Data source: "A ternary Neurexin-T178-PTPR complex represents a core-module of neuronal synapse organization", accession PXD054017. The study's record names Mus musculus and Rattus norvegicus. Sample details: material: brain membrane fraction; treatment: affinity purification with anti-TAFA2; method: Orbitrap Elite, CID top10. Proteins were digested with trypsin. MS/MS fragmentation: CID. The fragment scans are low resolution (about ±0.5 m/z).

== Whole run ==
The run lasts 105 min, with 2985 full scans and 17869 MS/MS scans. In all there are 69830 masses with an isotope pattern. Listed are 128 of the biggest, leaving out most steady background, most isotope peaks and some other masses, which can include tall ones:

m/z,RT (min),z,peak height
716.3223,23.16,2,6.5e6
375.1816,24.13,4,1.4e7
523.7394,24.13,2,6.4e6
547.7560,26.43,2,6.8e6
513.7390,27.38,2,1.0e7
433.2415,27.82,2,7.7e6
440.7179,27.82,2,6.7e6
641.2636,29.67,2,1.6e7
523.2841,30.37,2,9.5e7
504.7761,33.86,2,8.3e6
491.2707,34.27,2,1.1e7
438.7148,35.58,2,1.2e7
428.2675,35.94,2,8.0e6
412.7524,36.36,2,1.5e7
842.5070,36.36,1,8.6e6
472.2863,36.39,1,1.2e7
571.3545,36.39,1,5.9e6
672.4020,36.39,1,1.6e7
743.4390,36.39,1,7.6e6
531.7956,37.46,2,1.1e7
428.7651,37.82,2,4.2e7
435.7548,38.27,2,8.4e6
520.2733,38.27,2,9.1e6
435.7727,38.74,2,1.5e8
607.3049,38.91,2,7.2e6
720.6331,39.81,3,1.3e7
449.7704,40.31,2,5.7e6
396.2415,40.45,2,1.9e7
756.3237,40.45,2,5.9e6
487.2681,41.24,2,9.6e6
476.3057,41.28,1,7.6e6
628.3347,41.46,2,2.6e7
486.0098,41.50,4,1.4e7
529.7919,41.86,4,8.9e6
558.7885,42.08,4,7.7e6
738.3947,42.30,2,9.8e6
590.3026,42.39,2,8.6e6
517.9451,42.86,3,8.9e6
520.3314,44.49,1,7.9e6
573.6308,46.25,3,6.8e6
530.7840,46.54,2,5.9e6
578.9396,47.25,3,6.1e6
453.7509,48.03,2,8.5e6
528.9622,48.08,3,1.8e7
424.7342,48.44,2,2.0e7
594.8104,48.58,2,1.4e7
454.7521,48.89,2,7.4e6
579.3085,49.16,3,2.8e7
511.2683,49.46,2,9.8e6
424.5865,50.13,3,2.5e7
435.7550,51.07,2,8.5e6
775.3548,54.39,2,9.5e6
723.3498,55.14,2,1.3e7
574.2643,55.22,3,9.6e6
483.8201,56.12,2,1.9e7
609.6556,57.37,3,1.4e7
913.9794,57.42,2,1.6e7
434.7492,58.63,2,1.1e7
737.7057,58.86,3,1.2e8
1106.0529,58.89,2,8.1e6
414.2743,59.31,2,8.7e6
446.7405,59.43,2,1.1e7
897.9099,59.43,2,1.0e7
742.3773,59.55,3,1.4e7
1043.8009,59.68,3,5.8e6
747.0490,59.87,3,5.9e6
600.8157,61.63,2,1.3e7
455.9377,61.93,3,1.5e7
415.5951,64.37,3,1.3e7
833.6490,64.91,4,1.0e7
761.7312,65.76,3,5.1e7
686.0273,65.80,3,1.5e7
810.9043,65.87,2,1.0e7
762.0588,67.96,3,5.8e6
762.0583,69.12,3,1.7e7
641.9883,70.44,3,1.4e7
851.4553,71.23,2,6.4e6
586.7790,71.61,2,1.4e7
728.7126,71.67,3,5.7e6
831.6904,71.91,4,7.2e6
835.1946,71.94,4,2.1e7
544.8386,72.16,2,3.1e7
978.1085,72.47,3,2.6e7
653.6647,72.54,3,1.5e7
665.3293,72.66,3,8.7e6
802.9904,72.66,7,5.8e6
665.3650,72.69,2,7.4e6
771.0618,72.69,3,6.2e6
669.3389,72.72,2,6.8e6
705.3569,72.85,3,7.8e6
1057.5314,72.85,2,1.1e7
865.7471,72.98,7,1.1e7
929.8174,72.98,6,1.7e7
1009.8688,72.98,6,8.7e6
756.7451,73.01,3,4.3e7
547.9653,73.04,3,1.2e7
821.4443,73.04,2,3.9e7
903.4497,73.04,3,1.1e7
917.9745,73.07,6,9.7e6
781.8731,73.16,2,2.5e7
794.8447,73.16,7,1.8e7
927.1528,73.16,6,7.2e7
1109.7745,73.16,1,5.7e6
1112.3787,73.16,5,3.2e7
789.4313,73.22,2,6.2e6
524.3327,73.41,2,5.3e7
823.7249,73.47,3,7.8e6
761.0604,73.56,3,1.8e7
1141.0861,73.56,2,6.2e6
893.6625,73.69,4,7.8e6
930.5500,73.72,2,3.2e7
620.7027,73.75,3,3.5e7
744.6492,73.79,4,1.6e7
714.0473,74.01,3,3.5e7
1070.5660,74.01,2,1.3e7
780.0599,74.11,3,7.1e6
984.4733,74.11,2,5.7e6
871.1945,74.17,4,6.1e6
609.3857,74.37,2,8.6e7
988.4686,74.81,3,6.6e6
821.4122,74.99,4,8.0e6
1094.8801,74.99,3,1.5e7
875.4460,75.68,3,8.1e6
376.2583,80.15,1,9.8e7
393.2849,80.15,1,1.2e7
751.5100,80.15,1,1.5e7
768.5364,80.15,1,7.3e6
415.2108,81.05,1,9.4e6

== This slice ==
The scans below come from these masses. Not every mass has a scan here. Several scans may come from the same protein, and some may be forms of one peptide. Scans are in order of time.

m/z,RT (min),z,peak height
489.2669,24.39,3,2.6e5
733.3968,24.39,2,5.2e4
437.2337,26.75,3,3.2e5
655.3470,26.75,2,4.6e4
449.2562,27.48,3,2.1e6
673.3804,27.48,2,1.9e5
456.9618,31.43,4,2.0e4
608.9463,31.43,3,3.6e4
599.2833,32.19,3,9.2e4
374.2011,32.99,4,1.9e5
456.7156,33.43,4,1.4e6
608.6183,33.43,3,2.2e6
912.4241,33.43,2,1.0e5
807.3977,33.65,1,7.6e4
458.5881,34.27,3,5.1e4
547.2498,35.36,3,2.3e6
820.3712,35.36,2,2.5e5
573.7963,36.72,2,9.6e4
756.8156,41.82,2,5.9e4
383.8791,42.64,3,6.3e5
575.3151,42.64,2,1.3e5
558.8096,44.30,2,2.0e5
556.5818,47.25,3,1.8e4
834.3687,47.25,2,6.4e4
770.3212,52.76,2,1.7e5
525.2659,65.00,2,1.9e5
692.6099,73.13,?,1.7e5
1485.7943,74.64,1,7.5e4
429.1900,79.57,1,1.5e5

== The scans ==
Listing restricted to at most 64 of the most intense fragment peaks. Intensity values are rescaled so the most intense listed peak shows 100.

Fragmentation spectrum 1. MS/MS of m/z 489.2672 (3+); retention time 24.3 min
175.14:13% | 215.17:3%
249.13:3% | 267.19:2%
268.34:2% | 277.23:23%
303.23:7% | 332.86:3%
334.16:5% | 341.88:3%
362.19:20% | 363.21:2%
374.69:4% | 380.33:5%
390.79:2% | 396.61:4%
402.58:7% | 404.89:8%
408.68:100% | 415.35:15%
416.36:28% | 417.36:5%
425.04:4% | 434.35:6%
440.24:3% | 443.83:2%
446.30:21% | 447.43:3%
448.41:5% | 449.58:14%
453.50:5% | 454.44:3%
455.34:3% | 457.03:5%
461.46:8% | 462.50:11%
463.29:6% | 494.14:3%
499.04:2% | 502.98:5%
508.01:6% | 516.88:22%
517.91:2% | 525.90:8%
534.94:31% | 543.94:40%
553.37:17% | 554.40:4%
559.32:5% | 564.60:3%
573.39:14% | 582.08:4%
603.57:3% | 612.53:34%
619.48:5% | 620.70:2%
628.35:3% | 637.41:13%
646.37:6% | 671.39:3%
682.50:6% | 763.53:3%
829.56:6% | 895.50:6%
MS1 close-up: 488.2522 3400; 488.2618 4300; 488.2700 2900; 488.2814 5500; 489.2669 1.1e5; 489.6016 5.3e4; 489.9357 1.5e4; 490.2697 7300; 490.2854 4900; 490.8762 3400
Putative peptide: ELHEKFEHLKR
ID confidence: near certain, 99%
What each peak is: 175.14 = y1; 303.23 = y2; 416.36 = y3; 553.37 = y4; 682.50 = y5; 341.88 = y5 2+; 829.56 = y6; 415.35 = y6 2+; 543.94 = y8 2+; 612.53 = y9 2+; 408.68 = y9 3+; 446.30 = y10 3+; 380.33 = b3; 637.41 = b5; 525.90 = b8 2+; 646.37 = b10 2+; 534.94 = y8-H2O 2+; 362.19 = b3-H2O; 895.50 = b7-H2O; 516.88 = b8-H2O 2+; 573.39 = b9-H2O 2+; 215.17 = a2; 277.23 = y4 2+ or y6 3+; 363.21 = b3-H2O M+1; 417.36 = y3 M+1; 554.40 = y4 M+1

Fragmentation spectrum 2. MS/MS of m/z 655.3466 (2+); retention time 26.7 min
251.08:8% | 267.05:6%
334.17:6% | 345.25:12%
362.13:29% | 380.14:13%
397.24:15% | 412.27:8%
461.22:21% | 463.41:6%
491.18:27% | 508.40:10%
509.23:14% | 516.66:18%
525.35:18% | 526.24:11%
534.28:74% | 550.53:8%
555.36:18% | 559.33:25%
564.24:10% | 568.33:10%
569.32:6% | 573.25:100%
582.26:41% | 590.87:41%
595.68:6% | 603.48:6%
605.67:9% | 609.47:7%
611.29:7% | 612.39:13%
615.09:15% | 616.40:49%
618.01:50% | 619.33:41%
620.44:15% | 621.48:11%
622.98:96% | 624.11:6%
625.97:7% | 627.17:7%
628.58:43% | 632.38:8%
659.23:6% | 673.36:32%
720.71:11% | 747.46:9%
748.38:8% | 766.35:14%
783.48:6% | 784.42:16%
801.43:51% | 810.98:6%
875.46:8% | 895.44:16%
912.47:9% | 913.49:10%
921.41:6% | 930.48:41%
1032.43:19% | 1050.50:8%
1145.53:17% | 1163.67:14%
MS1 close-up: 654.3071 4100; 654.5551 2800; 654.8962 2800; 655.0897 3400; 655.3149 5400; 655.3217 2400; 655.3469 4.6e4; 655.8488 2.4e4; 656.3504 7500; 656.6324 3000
Compared with scan 1, the neutral mass is about 156.10 Da lighter. Recurring here: that scan's b3. Moved by the same mass, divided by the ion's charge: scan 1's y4 to 397.24 (y3 here), y5 to 526.24 (y4 here), y6 to 673.36 (y5 here), y9 2+ to 534.28 (y8 2+ here).
Putative peptide: ELHEKFEHLK
ID confidence: near certain, 99%
What each peak is: 397.24 = y3; 526.24 = y4; 673.36 = y5; 801.43 = y6; 930.48 = y7; 534.28 = y8 2+; 590.87 = y9 2+; 380.14 = b3; 509.23 = b4; 784.42 = b6; 1050.50 = b8; 1163.67 = b9; 582.26 = b9 2+; 783.48 = y6-H2O; 912.47 = y7-H2O; 362.13 = b3-H2O; 491.18 = b4-H2O; 619.33 = b5-H2O; 766.35 = b6-H2O; 895.44 = b7-H2O; 1032.43 = b8-H2O; 1145.53 = b9-H2O; 913.49 = b7 or y7-NH3; 620.44 = b5-H2O M+1

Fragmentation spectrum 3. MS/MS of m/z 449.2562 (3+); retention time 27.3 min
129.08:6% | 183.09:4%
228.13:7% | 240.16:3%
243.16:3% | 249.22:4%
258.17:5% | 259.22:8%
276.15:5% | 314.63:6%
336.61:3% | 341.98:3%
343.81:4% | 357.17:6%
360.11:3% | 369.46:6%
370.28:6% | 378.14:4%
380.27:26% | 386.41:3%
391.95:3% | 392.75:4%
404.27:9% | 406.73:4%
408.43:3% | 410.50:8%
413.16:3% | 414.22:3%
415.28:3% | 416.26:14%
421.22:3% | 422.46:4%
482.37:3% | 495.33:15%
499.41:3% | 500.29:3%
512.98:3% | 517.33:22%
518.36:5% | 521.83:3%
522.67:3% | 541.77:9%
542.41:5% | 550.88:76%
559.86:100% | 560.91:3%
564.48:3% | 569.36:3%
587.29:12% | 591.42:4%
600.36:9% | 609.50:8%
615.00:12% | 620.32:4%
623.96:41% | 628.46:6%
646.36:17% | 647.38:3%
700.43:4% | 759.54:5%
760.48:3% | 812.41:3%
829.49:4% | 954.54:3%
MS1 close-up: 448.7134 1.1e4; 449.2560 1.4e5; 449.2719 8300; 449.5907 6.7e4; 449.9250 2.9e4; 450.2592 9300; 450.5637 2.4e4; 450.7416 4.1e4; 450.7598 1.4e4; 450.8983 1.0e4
Putative peptide: VKETELELKEK
ID confidence: near certain, 99%
What each peak is: 276.15 = y2; 404.27 = y3; 517.33 = y4; 259.22 = y4 2+; 646.36 = y5; 759.54 = y6; 380.27 = y6 2+; 495.33 = y8 2+; 559.86 = y9 2+; 623.96 = y10 2+; 416.26 = y10 3+; 228.13 = b2; 357.17 = b3; 587.29 = b5; 700.43 = b6; 829.49 = b7; 415.28 = b7 2+; 600.36 = b10 2+; 129.08 = y1-H2O; 258.17 = y2-H2O; 550.88 = y9-H2O 2+; 615.00 = y10-H2O 2+; 518.36 = y4 M+1; 647.38 = y5 M+1; 760.48 = y6 M+1

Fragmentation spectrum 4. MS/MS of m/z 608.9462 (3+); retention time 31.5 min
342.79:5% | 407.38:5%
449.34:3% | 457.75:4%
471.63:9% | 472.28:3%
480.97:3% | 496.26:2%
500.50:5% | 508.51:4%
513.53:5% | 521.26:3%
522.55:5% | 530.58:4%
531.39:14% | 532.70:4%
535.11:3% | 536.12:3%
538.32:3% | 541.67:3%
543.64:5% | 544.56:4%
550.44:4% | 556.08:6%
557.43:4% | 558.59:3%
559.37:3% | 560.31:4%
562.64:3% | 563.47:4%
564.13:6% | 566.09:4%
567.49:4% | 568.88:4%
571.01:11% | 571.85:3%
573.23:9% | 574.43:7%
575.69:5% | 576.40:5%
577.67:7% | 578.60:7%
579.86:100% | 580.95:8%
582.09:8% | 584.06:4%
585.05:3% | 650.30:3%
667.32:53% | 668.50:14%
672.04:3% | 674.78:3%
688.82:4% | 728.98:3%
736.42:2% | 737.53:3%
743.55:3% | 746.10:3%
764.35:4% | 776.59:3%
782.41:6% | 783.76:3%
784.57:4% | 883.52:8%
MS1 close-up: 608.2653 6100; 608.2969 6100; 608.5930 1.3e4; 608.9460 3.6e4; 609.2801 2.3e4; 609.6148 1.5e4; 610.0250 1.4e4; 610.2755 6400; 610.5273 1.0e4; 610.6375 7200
Putative peptide: RRELEEETN(+0.98)AFNC(+57.02)R
ID confidence: near certain, 99%
What each peak is: 449.34 = y3; 667.32 = y5; 782.41 = y6; 883.52 = y7; 471.63 = b7 2+; 579.86 = b9 2+; 571.01 = b9-H2O 2+ or y9 2+; 668.50 = y5 M+1

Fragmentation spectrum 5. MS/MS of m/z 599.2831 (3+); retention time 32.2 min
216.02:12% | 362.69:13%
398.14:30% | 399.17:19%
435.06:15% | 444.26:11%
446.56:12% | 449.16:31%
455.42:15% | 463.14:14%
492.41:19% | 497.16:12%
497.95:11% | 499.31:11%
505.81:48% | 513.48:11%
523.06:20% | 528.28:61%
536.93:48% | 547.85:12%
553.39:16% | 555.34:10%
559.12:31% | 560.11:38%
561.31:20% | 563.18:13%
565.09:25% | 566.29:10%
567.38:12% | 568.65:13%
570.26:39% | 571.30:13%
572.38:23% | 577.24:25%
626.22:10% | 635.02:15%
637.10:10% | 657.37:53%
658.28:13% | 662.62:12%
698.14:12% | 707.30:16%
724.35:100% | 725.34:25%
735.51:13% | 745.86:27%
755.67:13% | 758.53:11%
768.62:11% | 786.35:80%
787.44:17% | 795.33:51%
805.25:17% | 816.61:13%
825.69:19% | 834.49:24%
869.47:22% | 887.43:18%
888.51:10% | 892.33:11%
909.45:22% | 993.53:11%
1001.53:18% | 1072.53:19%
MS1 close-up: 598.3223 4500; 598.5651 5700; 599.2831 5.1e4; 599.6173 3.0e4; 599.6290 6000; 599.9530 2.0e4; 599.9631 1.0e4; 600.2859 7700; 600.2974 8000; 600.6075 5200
Putative peptide: RELEEETNAFNC(+57.02)RK
ID confidence: near certain, 99%
What each peak is: 463.14 = y3; 577.24 = y4; 724.35 = y5; 362.69 = y5 2+; 795.33 = y6; 909.45 = y7; 455.42 = y7 2+; 505.81 = y8 2+; 570.26 = y9 2+; 635.02 = y10 2+; 528.28 = b4; 657.37 = b5; 786.35 = b6; 887.43 = b7; 444.26 = b7 2+; 1001.53 = b8; 1072.53 = b9; 536.93 = b9 2+; 825.69 = b13 2+; 707.30 = y5-NH3; 492.41 = b8-H2O 2+; 658.28 = b5 M+1; 725.34 = y5 M+1; 787.44 = b6 M+1; 888.51 = b7 M+1

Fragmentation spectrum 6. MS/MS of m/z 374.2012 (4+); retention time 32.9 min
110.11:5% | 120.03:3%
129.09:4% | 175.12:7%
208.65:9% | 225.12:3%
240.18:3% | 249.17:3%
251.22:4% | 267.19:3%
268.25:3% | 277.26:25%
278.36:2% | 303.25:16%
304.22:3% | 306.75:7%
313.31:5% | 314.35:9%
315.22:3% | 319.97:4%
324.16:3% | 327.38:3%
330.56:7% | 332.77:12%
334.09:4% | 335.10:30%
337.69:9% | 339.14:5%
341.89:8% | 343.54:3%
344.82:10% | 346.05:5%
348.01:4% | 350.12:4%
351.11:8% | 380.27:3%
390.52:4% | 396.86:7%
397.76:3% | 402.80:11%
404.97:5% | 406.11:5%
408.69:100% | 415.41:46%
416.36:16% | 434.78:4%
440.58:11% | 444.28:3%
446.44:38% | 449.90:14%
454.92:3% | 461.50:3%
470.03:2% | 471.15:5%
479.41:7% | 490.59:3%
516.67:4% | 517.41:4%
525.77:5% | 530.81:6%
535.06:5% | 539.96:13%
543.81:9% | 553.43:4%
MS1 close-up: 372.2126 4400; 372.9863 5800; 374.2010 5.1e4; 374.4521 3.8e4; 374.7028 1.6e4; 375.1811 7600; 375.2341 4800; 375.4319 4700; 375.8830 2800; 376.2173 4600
Compared with scan 1, the neutral mass is about 28.00 Da heavier. The peaks in common include scan 1's y1, y2, y4, y6 2+, y8 2+, y9 3+ and y10 3+. Shifted by that mass, divided by the ion's charge: scan 1's b8 2+ to 539.96.
Putative peptide: (+27.99)-ELHEKFEHLKR
ID confidence: likely, 80%
Other possibilities: another sequence or form [long shot, 20%]
What each peak is: 175.12 = y1; 303.25 = y2; 208.65 = y3 2+; 553.43 = y4; 415.41 = y6 2+; 543.81 = y8 2+; 408.69 = y9 3+; 446.44 = y10 3+; 539.96 = b8 2+; 277.26 = y4 2+ or y6 3+; 110.11 = imm. H; 120.03 = imm. F

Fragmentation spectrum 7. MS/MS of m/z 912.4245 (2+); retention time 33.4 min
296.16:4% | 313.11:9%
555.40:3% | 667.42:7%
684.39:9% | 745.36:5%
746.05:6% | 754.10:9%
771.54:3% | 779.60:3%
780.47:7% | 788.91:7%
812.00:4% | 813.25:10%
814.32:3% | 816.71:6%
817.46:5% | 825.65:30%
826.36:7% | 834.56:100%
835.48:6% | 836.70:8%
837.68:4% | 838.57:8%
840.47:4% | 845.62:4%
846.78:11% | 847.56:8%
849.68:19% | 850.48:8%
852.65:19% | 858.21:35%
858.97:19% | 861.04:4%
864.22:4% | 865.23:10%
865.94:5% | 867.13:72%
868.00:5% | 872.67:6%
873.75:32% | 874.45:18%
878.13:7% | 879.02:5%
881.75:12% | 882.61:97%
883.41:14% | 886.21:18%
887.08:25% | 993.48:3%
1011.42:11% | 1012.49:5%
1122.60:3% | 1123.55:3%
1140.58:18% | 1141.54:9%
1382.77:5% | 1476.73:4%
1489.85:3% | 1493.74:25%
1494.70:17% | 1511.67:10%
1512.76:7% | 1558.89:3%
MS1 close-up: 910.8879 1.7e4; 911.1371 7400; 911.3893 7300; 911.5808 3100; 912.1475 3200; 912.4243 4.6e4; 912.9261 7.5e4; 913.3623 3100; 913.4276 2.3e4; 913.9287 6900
Putative peptide: RRELEEETNAFNC(+57.02)R
ID confidence: near certain, 99%
What each peak is: 882.61 = y7; 1011.42 = y8; 1382.77 = y11; 1511.67 = y12; 834.56 = y13 2+; 313.11 = b2; 555.40 = b4; 684.39 = b5; 813.25 = b6; 1489.85 = b12; 865.23 = y7-NH3; 993.48 = y8-H2O; 1122.60 = y9-H2O; 1123.55 = y9-NH3; 1493.74 = y12-H2O; 296.16 = b2-NH3; 825.65 = b13 2+ or y13-H2O 2+; 1140.58 = y9 or b9-NH3; 814.32 = b6 M+1; 883.41 = y7 M+1; 1012.49 = y8 M+1; 1494.70 = y12-H2O M+1; 1512.76 = y12 M+1

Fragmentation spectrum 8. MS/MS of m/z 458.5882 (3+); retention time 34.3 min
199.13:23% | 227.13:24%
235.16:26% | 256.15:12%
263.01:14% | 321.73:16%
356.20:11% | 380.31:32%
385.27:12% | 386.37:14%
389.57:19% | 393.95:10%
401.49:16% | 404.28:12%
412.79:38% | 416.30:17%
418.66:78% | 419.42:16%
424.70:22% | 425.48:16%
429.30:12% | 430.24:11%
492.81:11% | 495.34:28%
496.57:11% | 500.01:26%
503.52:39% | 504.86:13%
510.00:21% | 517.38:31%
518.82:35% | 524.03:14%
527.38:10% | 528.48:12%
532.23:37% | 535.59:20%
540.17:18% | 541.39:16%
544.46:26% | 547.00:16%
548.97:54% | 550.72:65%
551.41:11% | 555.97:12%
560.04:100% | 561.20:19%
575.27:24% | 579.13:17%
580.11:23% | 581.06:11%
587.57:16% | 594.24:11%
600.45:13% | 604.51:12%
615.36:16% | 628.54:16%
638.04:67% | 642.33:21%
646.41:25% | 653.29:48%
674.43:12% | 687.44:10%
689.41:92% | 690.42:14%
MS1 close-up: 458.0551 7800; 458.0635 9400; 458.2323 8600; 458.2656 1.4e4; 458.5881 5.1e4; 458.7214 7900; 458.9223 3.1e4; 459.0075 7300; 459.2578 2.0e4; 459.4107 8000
Compared with scan 3, this peptide measures about 28.00 Da heavier. Recurring here: that scan's y3, y4, y5, y6 2+, y8 2+ and y9 2+. Shifted by that mass, divided by the ion's charge: that scan's b2 to 256.15, b3 to 385.27, b5 to 615.36, b7 2+ to 429.30, y10 2+ to 638.04.
Putative peptide: VK(+27.99)ETELELKEK
ID confidence: likely, 75%
Other possibilities: (+27.99)-VKETELELKEK [long shot, 15%]
What each peak is for the first candidate: 404.28 = y3; 517.38 = y4; 646.41 = y5; 380.31 = y6 2+; 495.34 = y8 2+; 560.04 = y9 2+; 638.04 = y10 2+; 256.15 = b2; 385.27 = b3; 615.36 = b5; 429.30 = b7 2+

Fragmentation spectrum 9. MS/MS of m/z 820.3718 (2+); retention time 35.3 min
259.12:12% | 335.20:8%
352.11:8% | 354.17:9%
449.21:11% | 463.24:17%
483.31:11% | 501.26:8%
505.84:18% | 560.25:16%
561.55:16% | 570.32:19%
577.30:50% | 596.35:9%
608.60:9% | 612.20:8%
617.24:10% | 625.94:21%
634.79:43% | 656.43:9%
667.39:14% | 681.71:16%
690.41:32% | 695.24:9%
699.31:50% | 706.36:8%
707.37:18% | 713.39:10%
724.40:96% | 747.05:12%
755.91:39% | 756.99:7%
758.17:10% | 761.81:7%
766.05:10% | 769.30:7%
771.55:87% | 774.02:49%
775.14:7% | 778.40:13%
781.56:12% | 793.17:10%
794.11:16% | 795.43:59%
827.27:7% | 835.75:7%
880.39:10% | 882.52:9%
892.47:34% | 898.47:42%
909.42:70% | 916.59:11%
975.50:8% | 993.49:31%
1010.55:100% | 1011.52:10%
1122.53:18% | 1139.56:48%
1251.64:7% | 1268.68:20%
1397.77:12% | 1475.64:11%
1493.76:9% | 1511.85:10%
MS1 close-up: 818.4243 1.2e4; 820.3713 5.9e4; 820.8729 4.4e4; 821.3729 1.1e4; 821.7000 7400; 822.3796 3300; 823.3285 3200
Against scan 5, this peptide measures about 156.10 Da lighter. Shared peaks include scan 5's y3, y4, y5, y6, y7, y8 2+, y9 2+ and y10 2+. Shifted by that mass: that scan's b5 to 501.26 (b4 here).
Putative peptide: ELEEETNAFNC(+57.02)RK
ID confidence: near certain, 99%
What each peak is: 463.24 = y3; 577.30 = y4; 724.40 = y5; 795.43 = y6; 909.42 = y7; 1010.55 = y8; 505.84 = y8 2+; 1139.56 = y9; 570.32 = y9 2+; 1268.68 = y10; 634.79 = y10 2+; 1397.77 = y11; 699.31 = y11 2+; 755.91 = y12 2+; 501.26 = b4; 560.25 = y4-NH3; 706.36 = y5-H2O; 707.37 = y5-NH3; 778.40 = y6-NH3; 892.47 = y7-NH3; 993.49 = y8-NH3; 1122.53 = y9-NH3; 1251.64 = y10-NH3; 625.94 = y10-H2O 2+; 747.05 = y12-H2O 2+; 354.17 = b3-H2O; 483.31 = b4-H2O; 612.20 = b5-H2O; 713.39 = b6-H2O; 827.27 = b7-H2O; 898.47 = b8-H2O; 1475.64 = b12-H2O; 1493.76 = b12 or y12-NH3; 1011.52 = y8 M+1

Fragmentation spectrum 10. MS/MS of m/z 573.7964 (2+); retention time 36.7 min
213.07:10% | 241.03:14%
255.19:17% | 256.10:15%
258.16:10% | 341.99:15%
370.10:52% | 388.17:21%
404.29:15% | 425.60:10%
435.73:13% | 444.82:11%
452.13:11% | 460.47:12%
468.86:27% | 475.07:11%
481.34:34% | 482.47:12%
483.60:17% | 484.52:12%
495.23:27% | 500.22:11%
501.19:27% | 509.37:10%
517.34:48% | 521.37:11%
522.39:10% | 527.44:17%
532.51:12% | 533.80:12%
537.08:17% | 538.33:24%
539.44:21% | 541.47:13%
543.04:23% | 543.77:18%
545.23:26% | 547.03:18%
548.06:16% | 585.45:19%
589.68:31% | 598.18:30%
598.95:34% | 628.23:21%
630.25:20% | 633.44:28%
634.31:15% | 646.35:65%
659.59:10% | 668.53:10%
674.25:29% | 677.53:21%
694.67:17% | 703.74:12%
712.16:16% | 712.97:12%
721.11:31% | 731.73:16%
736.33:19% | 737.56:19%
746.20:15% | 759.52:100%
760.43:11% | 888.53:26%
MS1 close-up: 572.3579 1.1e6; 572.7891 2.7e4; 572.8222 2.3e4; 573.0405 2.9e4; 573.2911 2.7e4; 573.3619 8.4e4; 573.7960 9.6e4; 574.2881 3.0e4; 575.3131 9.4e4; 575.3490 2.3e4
Against scan 3, the neutral mass is about 199.17 Da lighter. Shared peaks include scan 3's y3, y4, y5 and y6. Shifted by that mass: that scan's b5 to 388.17 (b3 here), b6 to 501.19 (b4 here), b7 to 630.25 (b5 here).
Putative peptide: (+27.99)-ETELELKEK
ID confidence: likely, 80%
Other possibilities: ET(+27.99)ELELKEK [long shot, 5%]
What each peak is for the first candidate: 404.29 = y3; 517.34 = y4; 646.35 = y5; 759.52 = y6; 888.53 = y7; 444.82 = y7 2+; 388.17 = b3; 501.19 = b4; 630.25 = b5; 258.16 = y2-H2O; 241.03 = b2-H2O; 370.10 = b3-H2O; 760.43 = y6 M+1

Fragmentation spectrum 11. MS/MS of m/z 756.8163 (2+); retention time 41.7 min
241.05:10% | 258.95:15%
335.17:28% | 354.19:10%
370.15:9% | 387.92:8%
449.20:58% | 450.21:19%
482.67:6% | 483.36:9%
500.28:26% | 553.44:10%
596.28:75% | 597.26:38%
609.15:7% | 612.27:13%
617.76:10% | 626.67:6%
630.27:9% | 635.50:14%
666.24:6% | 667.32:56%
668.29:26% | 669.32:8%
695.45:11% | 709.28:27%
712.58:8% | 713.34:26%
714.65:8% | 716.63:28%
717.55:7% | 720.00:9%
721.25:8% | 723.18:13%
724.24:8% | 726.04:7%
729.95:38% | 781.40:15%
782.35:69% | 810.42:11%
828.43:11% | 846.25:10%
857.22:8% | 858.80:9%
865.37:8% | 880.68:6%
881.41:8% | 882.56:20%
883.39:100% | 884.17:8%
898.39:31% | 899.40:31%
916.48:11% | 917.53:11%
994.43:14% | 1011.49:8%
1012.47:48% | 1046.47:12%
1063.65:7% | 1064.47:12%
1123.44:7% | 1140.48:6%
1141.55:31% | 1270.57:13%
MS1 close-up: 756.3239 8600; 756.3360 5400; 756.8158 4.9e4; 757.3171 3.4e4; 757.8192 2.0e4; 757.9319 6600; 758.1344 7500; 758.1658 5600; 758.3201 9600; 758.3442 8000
Against scan 4, the neutral mass is about 312.20 Da lighter. The peaks in common include scan 4's y3, y5, y6 and y7.
Putative peptide: ELEEETN(+0.98)AFNC(+57.02)R
ID confidence: likely, 80%
Other possibilities: ELEEETNAFN(+0.98)C(+57.02)R [long shot, 15%]
What each peak is for the first candidate: 335.17 = y2; 449.20 = y3; 596.28 = y4; 667.32 = y5; 782.35 = y6; 883.39 = y7; 1012.47 = y8; 1141.55 = y9; 1270.57 = y10; 630.27 = b5; 846.25 = b7; 917.53 = b8; 1064.47 = b9; 865.37 = y7-H2O; 994.43 = y8-H2O; 1123.44 = y9-H2O; 626.67 = y10-H2O 2+; 354.19 = b3-H2O; 483.36 = b4-H2O; 612.27 = b5-H2O; 713.34 = b6-H2O; 828.43 = b7-H2O; 899.40 = b8-H2O; 1046.47 = b9-H2O; 450.21 = y3 M+1; 597.26 = y4 M+1; 668.29 = y5 M+1

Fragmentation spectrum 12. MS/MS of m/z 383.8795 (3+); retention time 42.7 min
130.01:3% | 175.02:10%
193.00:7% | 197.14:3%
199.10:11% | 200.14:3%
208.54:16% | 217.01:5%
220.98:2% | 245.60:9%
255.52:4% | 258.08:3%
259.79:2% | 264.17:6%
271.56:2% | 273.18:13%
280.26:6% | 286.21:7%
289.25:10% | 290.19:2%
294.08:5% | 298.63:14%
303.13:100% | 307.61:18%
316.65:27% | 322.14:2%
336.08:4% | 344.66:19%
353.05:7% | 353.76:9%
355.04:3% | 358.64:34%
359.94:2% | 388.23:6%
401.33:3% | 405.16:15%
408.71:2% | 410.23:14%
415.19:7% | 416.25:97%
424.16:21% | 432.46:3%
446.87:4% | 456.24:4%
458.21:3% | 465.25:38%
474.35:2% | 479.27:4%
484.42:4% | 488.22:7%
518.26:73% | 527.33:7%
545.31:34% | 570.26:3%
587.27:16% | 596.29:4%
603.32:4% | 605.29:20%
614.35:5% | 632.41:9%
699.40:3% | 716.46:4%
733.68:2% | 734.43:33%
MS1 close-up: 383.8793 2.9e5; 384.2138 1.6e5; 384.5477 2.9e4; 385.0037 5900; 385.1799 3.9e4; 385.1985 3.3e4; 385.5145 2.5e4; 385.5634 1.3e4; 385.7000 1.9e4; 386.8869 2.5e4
Putative peptide: KEFLSELQR
ID confidence: near certain, 99%
What each peak is: 175.02 = y1; 303.13 = y2; 416.25 = y3; 208.54 = y3 2+; 545.31 = y4; 273.18 = y4 2+; 632.41 = y5; 316.65 = y5 2+; 446.87 = y7 2+; 258.08 = b2; 405.16 = b3; 518.26 = b4; 605.29 = b5; 734.43 = b6; 424.16 = b7 2+; 488.22 = b8 2+; 307.61 = y5-H2O 2+; 587.27 = b5-H2O; 358.64 = b6-H2O 2+

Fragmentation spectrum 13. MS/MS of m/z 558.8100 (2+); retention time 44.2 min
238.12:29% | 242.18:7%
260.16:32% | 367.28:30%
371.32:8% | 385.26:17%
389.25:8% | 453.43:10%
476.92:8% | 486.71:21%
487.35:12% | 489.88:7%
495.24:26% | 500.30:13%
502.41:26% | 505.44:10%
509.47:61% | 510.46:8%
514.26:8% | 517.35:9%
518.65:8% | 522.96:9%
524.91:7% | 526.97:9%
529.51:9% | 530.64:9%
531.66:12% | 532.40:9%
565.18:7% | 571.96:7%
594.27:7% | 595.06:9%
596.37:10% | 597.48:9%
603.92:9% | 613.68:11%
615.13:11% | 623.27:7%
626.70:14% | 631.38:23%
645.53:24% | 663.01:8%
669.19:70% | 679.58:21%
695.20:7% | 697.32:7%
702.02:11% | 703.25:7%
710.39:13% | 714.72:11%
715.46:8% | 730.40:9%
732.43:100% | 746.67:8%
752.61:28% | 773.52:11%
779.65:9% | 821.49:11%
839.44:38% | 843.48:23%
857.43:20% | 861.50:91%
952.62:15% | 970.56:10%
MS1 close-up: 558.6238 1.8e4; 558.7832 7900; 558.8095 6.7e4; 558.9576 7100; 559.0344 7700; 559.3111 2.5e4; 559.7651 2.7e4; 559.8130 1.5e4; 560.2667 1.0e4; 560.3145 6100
Putative peptide: (+27.99)-VKETELELK
ID confidence: very likely, 85%
Other possibilities: another sequence or form [long shot, 15%]
What each peak is: 260.16 = y2; 389.25 = y3; 502.41 = y4; 631.38 = y5; 732.43 = y6; 861.50 = y7; 385.26 = b3; 857.43 = b7; 970.56 = b8; 242.18 = y2-H2O; 371.32 = y3-H2O; 715.46 = y6-NH3; 843.48 = y7-H2O; 238.12 = b2-H2O; 710.39 = b6-H2O; 839.44 = b7-H2O; 952.62 = b8-H2O

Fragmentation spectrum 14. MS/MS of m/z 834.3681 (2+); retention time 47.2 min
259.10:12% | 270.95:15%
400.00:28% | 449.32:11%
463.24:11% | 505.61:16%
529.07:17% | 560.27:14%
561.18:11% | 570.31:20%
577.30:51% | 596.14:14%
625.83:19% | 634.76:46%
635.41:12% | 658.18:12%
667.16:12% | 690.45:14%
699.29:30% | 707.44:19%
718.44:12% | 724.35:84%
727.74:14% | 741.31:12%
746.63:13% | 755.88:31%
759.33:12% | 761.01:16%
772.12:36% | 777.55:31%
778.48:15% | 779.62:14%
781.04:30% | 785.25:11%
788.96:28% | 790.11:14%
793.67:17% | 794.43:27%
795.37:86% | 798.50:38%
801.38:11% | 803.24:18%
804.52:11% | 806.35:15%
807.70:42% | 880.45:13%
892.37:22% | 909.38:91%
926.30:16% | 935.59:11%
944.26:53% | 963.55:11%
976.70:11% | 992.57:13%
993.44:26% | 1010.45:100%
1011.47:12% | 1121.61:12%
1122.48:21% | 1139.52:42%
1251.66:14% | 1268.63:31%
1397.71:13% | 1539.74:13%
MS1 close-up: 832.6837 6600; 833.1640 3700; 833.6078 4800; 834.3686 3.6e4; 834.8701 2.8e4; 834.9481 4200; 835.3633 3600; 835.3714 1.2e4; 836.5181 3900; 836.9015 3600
Compared with scan 9, the neutral mass is about 27.99 Da heavier. Shared peaks include scan 9's y8, y9, y9 2+, y10, y10 2+, y11, y11 2+ and y12 2+. Moved by the same mass: scan 9's b4 to 529.07.
Putative peptide: (+27.99)-ELEEETNAFNC(+57.02)RK
ID confidence: very likely, 90%
What each peak is: 463.24 = y3; 577.30 = y4; 724.35 = y5; 795.37 = y6; 909.38 = y7; 1010.45 = y8; 1139.52 = y9; 570.31 = y9 2+; 1268.63 = y10; 634.76 = y10 2+; 1397.71 = y11; 699.29 = y11 2+; 755.88 = y12 2+; 529.07 = b4; 658.18 = b5; 759.33 = b6; 944.26 = b8; 560.27 = y4-NH3; 892.37 = y7-NH3; 993.44 = y8-NH3; 1122.48 = y9-NH3; 690.45 = y11-H2O 2+; 741.31 = b6-H2O; 926.30 = b8-H2O; 1011.47 = y8 M+1

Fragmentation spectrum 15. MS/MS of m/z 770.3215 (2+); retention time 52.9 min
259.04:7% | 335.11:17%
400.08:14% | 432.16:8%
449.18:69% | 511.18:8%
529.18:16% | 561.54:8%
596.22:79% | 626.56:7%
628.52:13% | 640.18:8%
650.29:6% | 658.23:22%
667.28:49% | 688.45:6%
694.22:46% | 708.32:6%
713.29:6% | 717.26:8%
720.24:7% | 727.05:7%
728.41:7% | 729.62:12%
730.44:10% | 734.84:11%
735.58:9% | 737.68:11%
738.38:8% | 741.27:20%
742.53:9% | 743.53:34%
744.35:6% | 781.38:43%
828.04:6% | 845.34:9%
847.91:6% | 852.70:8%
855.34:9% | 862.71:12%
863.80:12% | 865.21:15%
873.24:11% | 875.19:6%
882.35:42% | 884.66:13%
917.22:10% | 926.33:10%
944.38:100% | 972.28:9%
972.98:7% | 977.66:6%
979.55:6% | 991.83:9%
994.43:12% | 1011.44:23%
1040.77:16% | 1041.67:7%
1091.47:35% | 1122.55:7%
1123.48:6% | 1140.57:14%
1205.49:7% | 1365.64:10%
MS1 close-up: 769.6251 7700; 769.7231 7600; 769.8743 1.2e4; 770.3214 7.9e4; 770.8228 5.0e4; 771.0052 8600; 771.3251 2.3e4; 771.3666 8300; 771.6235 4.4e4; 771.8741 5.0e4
Against scan 14, this peptide measures about 128.09 Da lighter. Recurring here: scan 14's b4, b5 and b8. Shifted by that mass: scan 14's y3 to 335.11 (y2 here), y4 to 449.18 (y3 here), y5 to 596.22 (y4 here), y6 to 667.28 (y5 here), y7 to 781.38 (y6 here).
Putative peptide: (+27.99)-ELEEETNAFNC(+57.02)R
ID confidence: very likely, 90%
What each peak is: 335.11 = y2; 449.18 = y3; 596.22 = y4; 667.28 = y5; 781.38 = y6; 882.35 = y7; 1011.44 = y8; 1140.57 = y9; 400.08 = b3; 529.18 = b4; 658.23 = b5; 873.24 = b7; 944.38 = b8; 1091.47 = b9; 1205.49 = b10; 432.16 = y3-NH3; 650.29 = y5-NH3; 994.43 = y8-NH3; 1122.55 = y9-H2O; 511.18 = b4-H2O; 640.18 = b5-H2O; 741.27 = b6-H2O; 855.34 = b7-H2O; 926.33 = b8-H2O; 845.34 = a7; 1365.64 = b11 or y11-NH3

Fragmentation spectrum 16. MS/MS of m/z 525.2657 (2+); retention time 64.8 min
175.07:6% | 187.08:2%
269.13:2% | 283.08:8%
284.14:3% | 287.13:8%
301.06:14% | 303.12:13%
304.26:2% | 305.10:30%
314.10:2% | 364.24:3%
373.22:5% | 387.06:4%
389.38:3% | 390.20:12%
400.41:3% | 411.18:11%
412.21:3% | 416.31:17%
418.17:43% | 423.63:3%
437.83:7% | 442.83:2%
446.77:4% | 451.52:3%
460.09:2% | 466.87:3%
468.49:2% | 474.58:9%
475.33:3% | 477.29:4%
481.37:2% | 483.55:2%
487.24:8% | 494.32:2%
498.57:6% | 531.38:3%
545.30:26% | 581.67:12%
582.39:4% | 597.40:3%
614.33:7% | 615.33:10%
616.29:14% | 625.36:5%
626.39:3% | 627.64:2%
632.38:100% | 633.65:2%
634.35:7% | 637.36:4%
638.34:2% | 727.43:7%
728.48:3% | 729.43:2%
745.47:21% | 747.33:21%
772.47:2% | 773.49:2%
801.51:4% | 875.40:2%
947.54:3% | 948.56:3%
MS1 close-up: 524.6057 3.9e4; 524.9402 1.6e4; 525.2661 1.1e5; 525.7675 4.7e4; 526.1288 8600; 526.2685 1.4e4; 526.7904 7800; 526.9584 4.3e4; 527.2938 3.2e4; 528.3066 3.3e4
Compared with scan 12, the neutral mass is about 100.10 Da lighter. Recurring here: scan 12's y1, y2, y3, y4, y5 and y7 2+. Shifted by that mass: that scan's b3 to 305.10 (b2 here), b4 to 418.17 (b3 here), b6 to 634.35 (b5 here).
Putative peptide: (+27.99)-EFLSELQR
ID confidence: very likely, 90%
What each peak is: 175.07 = y1; 303.12 = y2; 416.31 = y3; 545.30 = y4; 632.38 = y5; 745.47 = y6; 373.22 = y6 2+; 446.77 = y7 2+; 305.10 = b2; 418.17 = b3; 634.35 = b5; 747.33 = b6; 875.40 = b7; 614.33 = y5-H2O; 615.33 = y5-NH3; 727.43 = y6-H2O; 287.13 = b2-H2O; 487.24 = b4-H2O; 616.29 = b5-H2O; 390.20 = a3

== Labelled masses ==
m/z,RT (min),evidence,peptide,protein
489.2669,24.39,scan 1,ELHEKFEHLKR,Septin8
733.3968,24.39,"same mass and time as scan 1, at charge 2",ELHEKFEHLKR,Septin8
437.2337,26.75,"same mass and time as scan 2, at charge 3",ELHEKFEHLK,Septin8
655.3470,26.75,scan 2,ELHEKFEHLK,Septin8
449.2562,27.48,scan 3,VKETELELKEK,Septin8
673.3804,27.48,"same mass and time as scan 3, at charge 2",VKETELELKEK,Septin8
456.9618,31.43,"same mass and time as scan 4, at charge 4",RRELEEETN(+0.98)AFNC(+57.02)R,Septin8
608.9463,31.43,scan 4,RRELEEETN(+0.98)AFNC(+57.02)R,Septin8
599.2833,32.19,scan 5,RELEEETNAFNC(+57.02)RK,Septin8
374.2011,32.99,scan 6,(+27.99)-ELHEKFEHLKR (uncertain),"Septin8, if the peptide is right"
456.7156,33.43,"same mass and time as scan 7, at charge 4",RRELEEETNAFNC(+57.02)R,Septin8
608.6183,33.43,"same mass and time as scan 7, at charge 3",RRELEEETNAFNC(+57.02)R,Septin8
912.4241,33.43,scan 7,RRELEEETNAFNC(+57.02)R,Septin8
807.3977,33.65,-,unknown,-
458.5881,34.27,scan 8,VK(+27.99)ETELELKEK (site uncertain),Septin8
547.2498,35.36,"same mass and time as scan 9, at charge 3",ELEEETNAFNC(+57.02)RK,Septin8
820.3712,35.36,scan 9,ELEEETNAFNC(+57.02)RK,Septin8
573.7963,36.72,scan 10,(+27.99)-ETELELKEK (site uncertain),Septin8
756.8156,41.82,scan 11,ELEEETN(+0.98)AFNC(+57.02)R (site uncertain),Septin8
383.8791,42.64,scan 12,KEFLSELQR,Septin8
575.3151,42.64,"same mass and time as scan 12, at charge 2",KEFLSELQR,Septin8
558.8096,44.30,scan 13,(+27.99)-VKETELELK,Septin8
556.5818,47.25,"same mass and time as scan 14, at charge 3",(+27.99)-ELEEETNAFNC(+57.02)RK,Septin8
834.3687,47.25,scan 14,(+27.99)-ELEEETNAFNC(+57.02)RK,Septin8
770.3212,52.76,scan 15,(+27.99)-ELEEETNAFNC(+57.02)R,Septin8
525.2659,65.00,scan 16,(+27.99)-EFLSELQR,Septin8
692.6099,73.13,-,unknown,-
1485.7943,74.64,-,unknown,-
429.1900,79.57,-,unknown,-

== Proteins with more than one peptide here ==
- Scans 1, 2, 3, 4, 5, 7, 8, 9, 10, 11, 12, 13, 14, 15 and 16: 11 peptides of Septin-8 (Septin8, Q8CHH9). These scans cover residues 331-339, 352-362, 365-375 and 388-402 of its 429 residues. Scan 6 may belong here too.